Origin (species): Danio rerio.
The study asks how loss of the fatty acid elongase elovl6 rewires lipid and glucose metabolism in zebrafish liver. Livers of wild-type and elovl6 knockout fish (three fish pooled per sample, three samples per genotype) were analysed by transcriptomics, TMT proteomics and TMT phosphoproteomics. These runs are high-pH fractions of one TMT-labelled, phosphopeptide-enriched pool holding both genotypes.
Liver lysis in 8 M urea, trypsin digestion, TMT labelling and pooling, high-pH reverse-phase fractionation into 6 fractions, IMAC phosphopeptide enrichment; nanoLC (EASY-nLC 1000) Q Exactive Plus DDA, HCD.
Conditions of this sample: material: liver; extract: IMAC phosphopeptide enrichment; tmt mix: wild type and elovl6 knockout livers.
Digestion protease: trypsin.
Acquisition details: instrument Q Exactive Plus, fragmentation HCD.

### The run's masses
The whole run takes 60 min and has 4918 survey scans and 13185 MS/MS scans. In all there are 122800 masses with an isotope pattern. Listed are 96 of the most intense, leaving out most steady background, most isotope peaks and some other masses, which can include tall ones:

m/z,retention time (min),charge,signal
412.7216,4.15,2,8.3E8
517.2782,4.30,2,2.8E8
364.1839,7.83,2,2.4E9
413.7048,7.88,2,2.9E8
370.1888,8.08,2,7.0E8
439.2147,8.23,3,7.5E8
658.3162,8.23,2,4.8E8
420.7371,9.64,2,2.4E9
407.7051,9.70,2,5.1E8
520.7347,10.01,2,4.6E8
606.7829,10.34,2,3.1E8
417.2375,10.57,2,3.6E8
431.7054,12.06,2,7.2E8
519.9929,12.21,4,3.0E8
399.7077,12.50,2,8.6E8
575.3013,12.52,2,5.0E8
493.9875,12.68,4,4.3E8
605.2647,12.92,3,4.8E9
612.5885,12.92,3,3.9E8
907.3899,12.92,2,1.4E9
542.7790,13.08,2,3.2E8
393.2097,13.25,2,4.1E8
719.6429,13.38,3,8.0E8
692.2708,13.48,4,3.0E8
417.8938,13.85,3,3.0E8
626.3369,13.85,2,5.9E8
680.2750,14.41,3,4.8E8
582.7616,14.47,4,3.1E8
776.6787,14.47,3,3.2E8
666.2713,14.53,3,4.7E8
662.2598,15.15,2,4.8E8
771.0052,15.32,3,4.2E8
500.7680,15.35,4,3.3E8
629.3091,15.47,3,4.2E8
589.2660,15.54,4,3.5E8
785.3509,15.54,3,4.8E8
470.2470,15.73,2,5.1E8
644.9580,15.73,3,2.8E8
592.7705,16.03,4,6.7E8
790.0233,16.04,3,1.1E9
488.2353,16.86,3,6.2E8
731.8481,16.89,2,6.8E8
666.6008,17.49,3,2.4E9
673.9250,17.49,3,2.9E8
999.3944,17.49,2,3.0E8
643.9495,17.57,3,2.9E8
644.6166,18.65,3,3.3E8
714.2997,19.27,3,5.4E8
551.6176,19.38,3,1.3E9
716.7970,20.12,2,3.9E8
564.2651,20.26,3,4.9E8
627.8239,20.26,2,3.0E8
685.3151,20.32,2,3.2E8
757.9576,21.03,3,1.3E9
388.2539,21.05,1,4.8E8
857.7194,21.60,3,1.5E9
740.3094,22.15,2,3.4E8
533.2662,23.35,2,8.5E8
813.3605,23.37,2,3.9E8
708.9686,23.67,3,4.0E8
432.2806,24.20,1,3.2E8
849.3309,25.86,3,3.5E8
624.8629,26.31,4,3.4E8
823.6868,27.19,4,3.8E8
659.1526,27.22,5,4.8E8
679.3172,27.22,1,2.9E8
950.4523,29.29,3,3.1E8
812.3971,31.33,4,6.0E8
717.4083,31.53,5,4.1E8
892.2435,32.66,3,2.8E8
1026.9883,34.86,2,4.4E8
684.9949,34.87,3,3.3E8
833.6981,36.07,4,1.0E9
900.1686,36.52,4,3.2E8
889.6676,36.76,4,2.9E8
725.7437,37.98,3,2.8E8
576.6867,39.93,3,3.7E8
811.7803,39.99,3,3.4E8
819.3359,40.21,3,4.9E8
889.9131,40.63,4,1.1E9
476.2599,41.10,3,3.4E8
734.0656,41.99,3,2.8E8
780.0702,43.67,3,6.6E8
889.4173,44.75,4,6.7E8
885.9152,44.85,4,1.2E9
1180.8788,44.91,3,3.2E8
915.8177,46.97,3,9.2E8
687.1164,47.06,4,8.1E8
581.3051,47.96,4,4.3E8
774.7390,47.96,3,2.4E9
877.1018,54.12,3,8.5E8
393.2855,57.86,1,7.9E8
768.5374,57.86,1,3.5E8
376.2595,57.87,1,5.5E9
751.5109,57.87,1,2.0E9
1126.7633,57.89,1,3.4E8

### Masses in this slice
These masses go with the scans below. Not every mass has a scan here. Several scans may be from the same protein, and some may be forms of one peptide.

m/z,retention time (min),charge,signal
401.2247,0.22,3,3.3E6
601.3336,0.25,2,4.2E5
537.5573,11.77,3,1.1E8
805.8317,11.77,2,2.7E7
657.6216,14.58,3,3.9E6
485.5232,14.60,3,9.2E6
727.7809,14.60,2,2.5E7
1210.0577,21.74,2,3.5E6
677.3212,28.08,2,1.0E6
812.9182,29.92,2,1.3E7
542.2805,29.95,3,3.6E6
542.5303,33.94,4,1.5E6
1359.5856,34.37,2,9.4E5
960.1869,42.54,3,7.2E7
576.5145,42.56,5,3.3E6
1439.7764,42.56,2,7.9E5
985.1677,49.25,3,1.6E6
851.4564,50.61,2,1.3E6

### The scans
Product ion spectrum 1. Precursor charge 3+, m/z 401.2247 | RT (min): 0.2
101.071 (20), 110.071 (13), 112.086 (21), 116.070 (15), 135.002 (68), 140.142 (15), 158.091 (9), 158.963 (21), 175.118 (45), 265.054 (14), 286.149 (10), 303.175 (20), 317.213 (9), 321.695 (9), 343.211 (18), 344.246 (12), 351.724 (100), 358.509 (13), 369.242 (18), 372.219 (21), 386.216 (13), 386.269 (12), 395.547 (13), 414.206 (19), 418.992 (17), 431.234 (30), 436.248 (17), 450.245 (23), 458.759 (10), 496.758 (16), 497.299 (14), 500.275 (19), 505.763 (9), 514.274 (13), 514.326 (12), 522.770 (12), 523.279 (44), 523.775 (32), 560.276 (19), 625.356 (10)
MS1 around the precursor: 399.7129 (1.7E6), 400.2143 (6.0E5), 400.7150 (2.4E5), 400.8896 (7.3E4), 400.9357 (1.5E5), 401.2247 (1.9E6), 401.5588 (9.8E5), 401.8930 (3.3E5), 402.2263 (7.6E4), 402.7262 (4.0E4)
Peptide candidates:
1) (tmt)-RQQEQQR | secure, 99%
From: Serine/threonine-protein kinase 3 (stk3, Q7ZUQ3)
Identified fragments: {"immonium Q": 101.071, "immonium R-NH3": 112.086, "y1-NH3": 158.091, "y1": 175.118, "y2-NH3": 286.149, "y2": 303.175, "b3^2+": 321.695, "b4^2+": 386.216, "b1": 386.269, "precursor-NH3^3+": 395.547, "y3-NH3": 414.206, "y3": 431.234, "b5^2+": 450.245, "b2-NH3": 497.299, "b6-NH3^2+": 505.763, "b6^2+": 514.274, "b2": 514.326, "y4": 560.276, "b3-NH3": 625.356}

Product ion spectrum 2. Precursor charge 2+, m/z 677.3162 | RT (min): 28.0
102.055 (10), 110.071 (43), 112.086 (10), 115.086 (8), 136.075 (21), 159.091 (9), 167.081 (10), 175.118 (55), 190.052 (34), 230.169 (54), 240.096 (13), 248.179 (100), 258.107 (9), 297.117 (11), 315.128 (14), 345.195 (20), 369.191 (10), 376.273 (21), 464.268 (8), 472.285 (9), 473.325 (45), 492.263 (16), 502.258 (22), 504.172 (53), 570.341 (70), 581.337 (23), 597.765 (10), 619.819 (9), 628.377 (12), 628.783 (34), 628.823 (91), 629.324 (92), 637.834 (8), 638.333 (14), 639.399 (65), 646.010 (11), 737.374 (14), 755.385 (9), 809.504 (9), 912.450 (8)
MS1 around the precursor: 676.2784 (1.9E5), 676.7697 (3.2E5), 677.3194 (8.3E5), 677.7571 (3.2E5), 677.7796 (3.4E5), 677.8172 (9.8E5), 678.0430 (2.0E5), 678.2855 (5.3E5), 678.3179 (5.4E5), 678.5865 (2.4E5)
Peptide candidates:
1) (ac)-M(ox)EQGLPS(ph)PK(tmt) | favoured, 70%
From: Zinc finger protein 679 (wu:fj13e08, A0A8M1RHL4), if the peptide is right
Identified fragments: {"immonium E": 102.055, "b1": 190.052, "cleaved tag": 230.169, "int EQG-H2O": 297.117, "int EQG": 315.128, "y4^2+": 369.191, "y1": 376.273, "y2": 473.325, "b4": 504.172, "y4-H3PO4": 639.399, "y4": 737.374, "y6-H3PO4": 809.504}

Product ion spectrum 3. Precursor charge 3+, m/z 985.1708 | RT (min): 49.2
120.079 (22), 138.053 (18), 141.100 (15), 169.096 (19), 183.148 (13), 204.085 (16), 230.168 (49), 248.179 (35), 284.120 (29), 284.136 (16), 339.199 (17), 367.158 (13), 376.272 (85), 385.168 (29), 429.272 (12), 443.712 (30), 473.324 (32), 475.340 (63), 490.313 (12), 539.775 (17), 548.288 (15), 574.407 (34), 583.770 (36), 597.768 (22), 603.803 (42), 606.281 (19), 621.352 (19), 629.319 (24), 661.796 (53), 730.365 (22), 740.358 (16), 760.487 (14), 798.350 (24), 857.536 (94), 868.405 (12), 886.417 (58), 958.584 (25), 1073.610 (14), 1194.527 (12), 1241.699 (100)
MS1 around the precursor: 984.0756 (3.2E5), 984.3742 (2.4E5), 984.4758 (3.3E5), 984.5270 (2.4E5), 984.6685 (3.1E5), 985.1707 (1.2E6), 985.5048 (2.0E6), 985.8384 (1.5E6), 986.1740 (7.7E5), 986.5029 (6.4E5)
Peptide candidates:
1) (tmt)-FHDTSS(ph)PLQFGSVPADTPWVVK(tmt) | favoured, 70%
2) (tmt)-FHDTS(ph)SPLQFGSVPADTPWVVK(tmt) | outside chance, 25%
Too few site-determining ions to place the modification firmly.
From: Epidermal growth factor receptor pathway substrate 15 (eps15, F1QIJ6)
Identified fragments, assuming the first: {"immonium F": 120.079, "int PA-CO": 141.100, "int PA": 169.096, "cleaved tag": 230.168, "int PAD": 284.120, "int PW": 284.136, "int PLQ": 339.199, "y1": 376.272, "int PADT": 385.168, "y5^2+": 429.272, "b6-H3PO4^2+": 443.712, "y2": 475.340, "y3": 574.407, "b8^2+": 597.768, "y9^2+": 621.352, "b3": 629.319, "b9^2+": 661.796, "b4": 730.365, "y4": 760.487, "b12-H2O^2+": 798.350, "y5": 857.536, "b6-H3PO4": 886.417, "y6": 958.584, "y7": 1073.610, "b8": 1194.527, "y9": 1241.699}

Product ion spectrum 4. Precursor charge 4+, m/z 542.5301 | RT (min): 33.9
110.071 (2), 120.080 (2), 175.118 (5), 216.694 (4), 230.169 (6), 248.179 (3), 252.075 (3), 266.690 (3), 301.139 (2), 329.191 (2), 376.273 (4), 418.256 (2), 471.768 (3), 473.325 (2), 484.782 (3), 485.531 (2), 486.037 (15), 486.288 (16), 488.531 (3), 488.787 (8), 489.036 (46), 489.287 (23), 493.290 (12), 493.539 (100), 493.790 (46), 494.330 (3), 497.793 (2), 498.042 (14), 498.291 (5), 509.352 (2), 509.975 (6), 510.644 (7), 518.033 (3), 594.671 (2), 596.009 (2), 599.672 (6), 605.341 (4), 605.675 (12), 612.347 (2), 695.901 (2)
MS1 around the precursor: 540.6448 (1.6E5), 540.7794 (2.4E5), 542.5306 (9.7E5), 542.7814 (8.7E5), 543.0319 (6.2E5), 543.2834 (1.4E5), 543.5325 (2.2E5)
Peptide candidates: none found

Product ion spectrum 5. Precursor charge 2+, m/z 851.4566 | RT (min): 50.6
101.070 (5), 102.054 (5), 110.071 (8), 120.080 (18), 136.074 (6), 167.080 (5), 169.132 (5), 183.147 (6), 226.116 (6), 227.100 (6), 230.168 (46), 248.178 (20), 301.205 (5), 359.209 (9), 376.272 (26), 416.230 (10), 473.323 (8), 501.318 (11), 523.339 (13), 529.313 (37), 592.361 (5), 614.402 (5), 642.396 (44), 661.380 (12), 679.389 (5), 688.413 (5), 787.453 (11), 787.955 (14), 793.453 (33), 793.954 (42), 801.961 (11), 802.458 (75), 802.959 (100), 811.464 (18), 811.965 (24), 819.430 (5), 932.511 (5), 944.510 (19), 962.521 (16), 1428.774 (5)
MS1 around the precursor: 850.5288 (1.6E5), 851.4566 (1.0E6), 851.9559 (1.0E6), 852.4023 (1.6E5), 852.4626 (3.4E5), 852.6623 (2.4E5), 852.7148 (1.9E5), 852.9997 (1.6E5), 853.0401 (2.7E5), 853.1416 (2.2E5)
Peptide candidates:
1) (tmt)-EGILPWSS(ph)FK(tmt) | favoured, 80%
2) (tmt)-EGILPWS(ph)SFK(tmt) | outside chance, 20%
Too few site-determining ions to place the modification firmly.
From: A kinase (PRKA) anchor protein 12b (akap12b, A0A0R4IC31)
Identified fragments, assuming the first: {"immonium E": 102.054, "immonium F": 120.080, "cleaved tag": 230.168, "b1": 359.209, "y1": 376.272, "b2": 416.230, "a3": 501.318, "y2": 523.339, "b3": 529.313, "y3-H3PO4": 592.361, "a4": 614.402, "b4": 642.396, "y4-H3PO4": 679.389, "precursor-H3PO4^2+": 802.458, "precursor-H3PO4^2+ M+1": 802.959, "y6-H3PO4": 962.521}

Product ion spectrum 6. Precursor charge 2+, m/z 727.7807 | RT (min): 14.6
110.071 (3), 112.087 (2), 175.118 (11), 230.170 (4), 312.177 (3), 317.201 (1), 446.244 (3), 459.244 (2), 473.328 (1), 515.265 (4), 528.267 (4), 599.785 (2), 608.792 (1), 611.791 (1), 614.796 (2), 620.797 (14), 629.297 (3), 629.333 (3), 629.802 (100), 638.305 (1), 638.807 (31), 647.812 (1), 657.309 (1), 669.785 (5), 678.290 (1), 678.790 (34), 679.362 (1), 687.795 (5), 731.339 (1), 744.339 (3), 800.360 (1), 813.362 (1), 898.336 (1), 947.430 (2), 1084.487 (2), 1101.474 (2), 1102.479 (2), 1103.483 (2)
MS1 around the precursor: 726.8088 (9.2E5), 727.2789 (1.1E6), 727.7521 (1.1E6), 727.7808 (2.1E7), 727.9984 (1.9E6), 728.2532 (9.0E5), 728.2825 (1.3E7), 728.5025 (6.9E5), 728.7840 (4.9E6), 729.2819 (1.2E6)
Peptide candidates:
1) (tmt)-SES(ph)SES(ph)FHR | secure, 98%
From: Epidermal growth factor receptor pathway substrate 15 (eps15, F1QIJ6)
Identified fragments: {"immonium H": 110.071, "immonium R-NH3": 112.087, "y1": 175.118, "cleaved tag": 230.170, "y2": 312.177, "b1": 317.201, "b2": 446.244, "y3": 459.244, "b3-H3PO4": 515.265, "y4-H3PO4": 528.267, "y5-H3PO4": 657.309, "precursor-H3PO4^2+": 678.790, "b5-H3PO4": 731.339, "y6-H3PO4": 744.339, "b6-H3PO4": 898.336}

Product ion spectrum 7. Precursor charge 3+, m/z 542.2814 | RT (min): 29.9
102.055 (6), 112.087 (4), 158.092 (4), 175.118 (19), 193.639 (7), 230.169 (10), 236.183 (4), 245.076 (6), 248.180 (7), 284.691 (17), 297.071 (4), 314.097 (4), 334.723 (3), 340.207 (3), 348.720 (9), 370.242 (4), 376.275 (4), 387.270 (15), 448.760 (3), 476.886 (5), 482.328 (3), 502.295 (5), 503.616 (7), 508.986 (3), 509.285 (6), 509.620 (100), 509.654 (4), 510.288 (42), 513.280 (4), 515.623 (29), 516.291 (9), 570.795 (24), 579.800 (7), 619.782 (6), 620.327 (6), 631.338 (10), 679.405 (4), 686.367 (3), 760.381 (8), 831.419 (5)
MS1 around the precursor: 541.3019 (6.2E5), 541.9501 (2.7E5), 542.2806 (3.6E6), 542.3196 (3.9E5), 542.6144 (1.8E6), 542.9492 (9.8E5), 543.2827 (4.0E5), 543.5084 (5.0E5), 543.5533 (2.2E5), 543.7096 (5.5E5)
Peptide candidates:
1) (tmt)-RLS(ph)QAEEDVIR | secure, 99%
From: WD repeat-containing protein 26 (wdr26, Q5SP67)
Identified fragments: {"immonium E": 102.055, "immonium R-NH3": 112.087, "y1-NH3": 158.092, "y1": 175.118, "b1^2+": 193.639, "cleaved tag": 230.169, "int ED": 245.076, "b3-H3PO4^2+": 284.691, "b4-H3PO4^2+": 348.720, "y3-NH3": 370.242, "y3": 387.270, "b6-H3PO4^2+": 448.760, "b2-NH3": 482.328, "y4": 502.295, "precursor-H3PO4^3+": 509.620, "b7-H3PO4^2+": 513.280, "b8-H3PO4^2+": 570.795, "b8^2+": 619.782, "b9-H3PO4^2+": 620.327, "y5": 631.338, "y6": 760.381, "y7": 831.419}

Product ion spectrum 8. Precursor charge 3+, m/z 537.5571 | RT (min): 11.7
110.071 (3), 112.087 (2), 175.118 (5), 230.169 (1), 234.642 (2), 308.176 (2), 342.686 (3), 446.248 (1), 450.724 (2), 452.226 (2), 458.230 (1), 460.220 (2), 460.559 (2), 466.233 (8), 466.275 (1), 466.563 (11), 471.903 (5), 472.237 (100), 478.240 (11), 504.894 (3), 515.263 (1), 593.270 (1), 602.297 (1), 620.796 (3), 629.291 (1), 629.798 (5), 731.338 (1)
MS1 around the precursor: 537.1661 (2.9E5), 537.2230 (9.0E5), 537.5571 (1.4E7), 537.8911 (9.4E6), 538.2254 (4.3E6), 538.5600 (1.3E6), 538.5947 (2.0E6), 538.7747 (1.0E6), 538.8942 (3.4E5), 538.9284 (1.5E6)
Peptide candidates:
1) (tmt)-SES(ph)SES(ph)FHRR | favoured, 75%
2) (tmt)-S(ph)ESSES(ph)FHRR | outside chance, 10%
Too few site-determining ions to place the modification firmly.
From: Epidermal growth factor receptor pathway substrate 15 (eps15, F1QIJ6)
Identified fragments, assuming the first: {"immonium H": 110.071, "immonium R-NH3": 112.087, "y1": 175.118, "cleaved tag": 230.169, "y3^2+": 234.642, "y4^2+": 308.176, "y5-H3PO4^2+": 342.686, "b2": 446.248, "y7-H3PO4^2+": 450.724, "precursor-H3PO4^3+": 504.894, "b3-H3PO4": 515.263, "b4-H3PO4": 602.297, "b5-H3PO4": 731.338}

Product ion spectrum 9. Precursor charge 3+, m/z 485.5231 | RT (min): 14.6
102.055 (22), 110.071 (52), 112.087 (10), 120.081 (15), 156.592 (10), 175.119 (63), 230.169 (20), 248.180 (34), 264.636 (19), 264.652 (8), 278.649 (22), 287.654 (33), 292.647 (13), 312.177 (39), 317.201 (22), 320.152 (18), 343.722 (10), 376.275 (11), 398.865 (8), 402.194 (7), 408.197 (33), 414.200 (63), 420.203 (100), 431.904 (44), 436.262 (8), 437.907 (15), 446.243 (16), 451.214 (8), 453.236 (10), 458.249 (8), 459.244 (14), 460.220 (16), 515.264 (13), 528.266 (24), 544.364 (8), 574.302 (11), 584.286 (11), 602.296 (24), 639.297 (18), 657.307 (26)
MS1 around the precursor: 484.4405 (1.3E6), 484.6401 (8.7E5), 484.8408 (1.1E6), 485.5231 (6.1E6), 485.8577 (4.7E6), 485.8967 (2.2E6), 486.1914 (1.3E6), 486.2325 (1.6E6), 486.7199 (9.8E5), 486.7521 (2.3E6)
The same neutral mass as scan 6, in a different charge state and at about the same time. Recurring here: that scan's b1, b2, y1, y2 and y3.
Peptide candidates:
1) (tmt)-SES(ph)SES(ph)FHR | favoured, 65%
2) (tmt)-SESS(ph)ES(ph)FHR | outside chance, 35%
Too few site-determining ions to place the modification firmly.
From: Epidermal growth factor receptor pathway substrate 15 (eps15, F1QIJ6)
Identified fragments, assuming the first: {"immonium E": 102.055, "immonium H": 110.071, "immonium R-NH3": 112.087, "immonium F": 120.081, "y2^2+": 156.592, "y1": 175.119, "cleaved tag": 230.169, "y4-H3PO4^2+": 264.636, "y2": 312.177, "b1": 317.201, "b2": 446.243, "y3": 459.244, "b3-H3PO4": 515.264, "y4-H3PO4": 528.266, "b4-H3PO4": 602.296, "y5-H3PO4": 657.307}

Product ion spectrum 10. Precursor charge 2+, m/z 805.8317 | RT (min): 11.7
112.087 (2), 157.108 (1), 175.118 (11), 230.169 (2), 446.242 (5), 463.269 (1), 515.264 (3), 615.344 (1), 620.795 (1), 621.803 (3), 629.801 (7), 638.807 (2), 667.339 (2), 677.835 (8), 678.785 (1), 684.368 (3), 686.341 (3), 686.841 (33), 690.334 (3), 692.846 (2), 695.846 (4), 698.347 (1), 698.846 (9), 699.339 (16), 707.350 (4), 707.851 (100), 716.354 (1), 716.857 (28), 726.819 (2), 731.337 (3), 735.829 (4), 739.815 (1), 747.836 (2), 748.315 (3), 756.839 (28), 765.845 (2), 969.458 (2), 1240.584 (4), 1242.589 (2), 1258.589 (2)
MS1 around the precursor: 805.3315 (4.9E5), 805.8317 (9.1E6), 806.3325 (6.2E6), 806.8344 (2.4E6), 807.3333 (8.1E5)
Compared with scan 6, the neutral mass is about 156.10 Da heavier. Shared peaks include scan 6's b2 and y1. Moved by the same mass: that scan's y3 to 615.344 (y4 here).
Peptide candidates:
1) (tmt)-SES(ph)SES(ph)FHRR | favoured, 65%
2) (tmt)-SESS(ph)ES(ph)FHRR | outside chance, 25%
3) (tmt)-S(ph)ESSES(ph)FHRR | outside chance, 5%
Too few site-determining ions to place the modification firmly.
From: Epidermal growth factor receptor pathway substrate 15 (eps15, F1QIJ6)
Identified fragments, assuming the first: {"immonium R-NH3": 112.087, "y1-H2O": 157.108, "y1": 175.118, "cleaved tag": 230.169, "b2": 446.242, "b3-H3PO4": 515.264, "y4": 615.344, "y5-H3PO4": 684.368, "b5-H3PO4": 731.337, "precursor-H3PO4^2+": 756.839}

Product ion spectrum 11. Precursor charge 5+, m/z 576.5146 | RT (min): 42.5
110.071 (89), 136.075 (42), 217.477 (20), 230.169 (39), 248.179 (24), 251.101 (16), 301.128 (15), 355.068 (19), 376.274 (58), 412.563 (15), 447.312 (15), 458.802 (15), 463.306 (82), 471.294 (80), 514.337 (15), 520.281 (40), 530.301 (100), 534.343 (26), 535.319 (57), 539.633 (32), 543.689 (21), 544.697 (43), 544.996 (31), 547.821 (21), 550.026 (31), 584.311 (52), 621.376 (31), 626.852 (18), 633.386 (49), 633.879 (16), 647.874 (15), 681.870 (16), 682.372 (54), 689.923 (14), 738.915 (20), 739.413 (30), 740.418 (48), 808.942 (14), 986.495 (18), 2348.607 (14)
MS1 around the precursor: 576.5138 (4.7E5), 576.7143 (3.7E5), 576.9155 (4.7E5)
Peptide candidates:
1) (tmt)-K(tmt)LS(ph)GDQITLPTTVDYSSASK(tmt) | probable, 90%
From: Estrogen receptor binding site associated, antigen, 9 (ebag9, Q7ZWA8)
Identified fragments: {"immonium Y": 136.075, "cleaved tag": 230.169, "int YS": 251.101, "y1": 376.274, "y2": 463.306, "b5-H3PO4^2+": 471.294, "b5^2+": 520.281, "y3": 534.343, "b6-H3PO4^2+": 535.319, "b6^2+": 584.311, "y4": 621.376, "b8-H2O^2+": 682.372, "b9-H2O^2+": 738.915, "b9-H2O^2+ M+1": 739.413, "y7": 986.495}

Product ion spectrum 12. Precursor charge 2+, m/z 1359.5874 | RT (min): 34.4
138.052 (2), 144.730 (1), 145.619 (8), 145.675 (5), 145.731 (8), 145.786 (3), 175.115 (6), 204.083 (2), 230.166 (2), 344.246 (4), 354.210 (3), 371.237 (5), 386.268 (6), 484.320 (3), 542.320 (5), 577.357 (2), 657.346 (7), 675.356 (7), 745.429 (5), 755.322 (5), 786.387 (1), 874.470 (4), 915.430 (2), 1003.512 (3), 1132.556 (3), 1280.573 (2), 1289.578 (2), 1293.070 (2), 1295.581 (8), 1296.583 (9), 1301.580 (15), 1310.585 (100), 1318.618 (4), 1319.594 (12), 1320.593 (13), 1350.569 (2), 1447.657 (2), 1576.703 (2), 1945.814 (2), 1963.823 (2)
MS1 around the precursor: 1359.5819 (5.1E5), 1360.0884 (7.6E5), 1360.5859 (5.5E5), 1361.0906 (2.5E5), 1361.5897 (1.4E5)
Peptide candidates:
1) (tmt)-RS(ph)SDEEEEEGEEEEFNLPVR | uncertain, 55%
2) (tmt)-RSS(ph)DEEEEEGEEEEFNLPVR | uncertain, 40%
Too few site-determining ions to place the modification firmly.
From: Uncharacterized protein pbxip1a isoform X1 (pbxip1a, A0A8M2B630)
Identified fragments, assuming the first: {"y1": 175.115, "y3-NH3": 354.210, "y3": 371.237, "b1": 386.268, "y4": 484.320, "b3-H3PO4": 542.320, "b4-H3PO4": 657.346, "y6": 745.429, "b4": 755.322, "b5-H3PO4": 786.387, "y7": 874.470, "b6-H3PO4": 915.430, "y8": 1003.512, "y9": 1132.556, "y11-NH3": 1301.580, "precursor-H3PO4^2+": 1310.585, "y11": 1318.618, "precursor-H2O^2+": 1350.569, "y12": 1447.657, "y13": 1576.703, "y16-H2O": 1945.814, "y16": 1963.823}

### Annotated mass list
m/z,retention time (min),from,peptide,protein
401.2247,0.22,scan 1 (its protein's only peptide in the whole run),(tmt)-RQQEQQR,stk3 (rests on one peptide)
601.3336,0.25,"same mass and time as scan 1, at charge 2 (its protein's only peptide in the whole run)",(tmt)-RQQEQQR,stk3 (rests on one peptide)
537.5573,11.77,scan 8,(tmt)-SES(ph)SES(ph)FHRR (site uncertain),eps15
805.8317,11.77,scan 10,(tmt)-SES(ph)SES(ph)FHRR (site uncertain),eps15
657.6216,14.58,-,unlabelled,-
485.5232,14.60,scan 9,(tmt)-SES(ph)SES(ph)FHR (site uncertain),eps15
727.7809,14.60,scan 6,(tmt)-SES(ph)SES(ph)FHR,eps15
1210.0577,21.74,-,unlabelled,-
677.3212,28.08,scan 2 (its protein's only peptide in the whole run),(ac)-M(ox)EQGLPS(ph)PK(tmt) (uncertain),"wu:fj13e08, if the peptide is right (rests on one peptide)"
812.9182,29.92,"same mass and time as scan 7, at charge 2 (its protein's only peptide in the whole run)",(tmt)-RLS(ph)QAEEDVIR,wdr26 (rests on one peptide)
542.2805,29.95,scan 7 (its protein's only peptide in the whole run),(tmt)-RLS(ph)QAEEDVIR,wdr26 (rests on one peptide)
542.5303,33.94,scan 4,unlabelled,-
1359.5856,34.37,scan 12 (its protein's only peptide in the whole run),(tmt)-RS(ph)SDEEEEEGEEEEFNLPVR (site uncertain),pbxip1a (rests on one peptide)
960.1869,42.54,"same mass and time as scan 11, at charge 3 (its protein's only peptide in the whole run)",(tmt)-K(tmt)LS(ph)GDQITLPTTVDYSSASK(tmt),ebag9 (rests on one peptide)
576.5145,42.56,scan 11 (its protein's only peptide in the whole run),(tmt)-K(tmt)LS(ph)GDQITLPTTVDYSSASK(tmt),ebag9 (rests on one peptide)
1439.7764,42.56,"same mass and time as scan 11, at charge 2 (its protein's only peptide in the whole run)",(tmt)-K(tmt)LS(ph)GDQITLPTTVDYSSASK(tmt),ebag9 (rests on one peptide)
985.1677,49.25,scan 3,(tmt)-FHDTSS(ph)PLQFGSVPADTPWVVK(tmt) (site uncertain),eps15
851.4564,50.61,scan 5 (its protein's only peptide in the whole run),(tmt)-EGILPWSS(ph)FK(tmt) (site uncertain),akap12b (rests on one peptide)

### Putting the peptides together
- Scans 3, 6, 8, 9 and 10: 3 peptides of Epidermal growth factor receptor pathway substrate 15 (eps15, F1QIJ6). These scans cover residues 101-122 and 940-949 of its 1039 residues.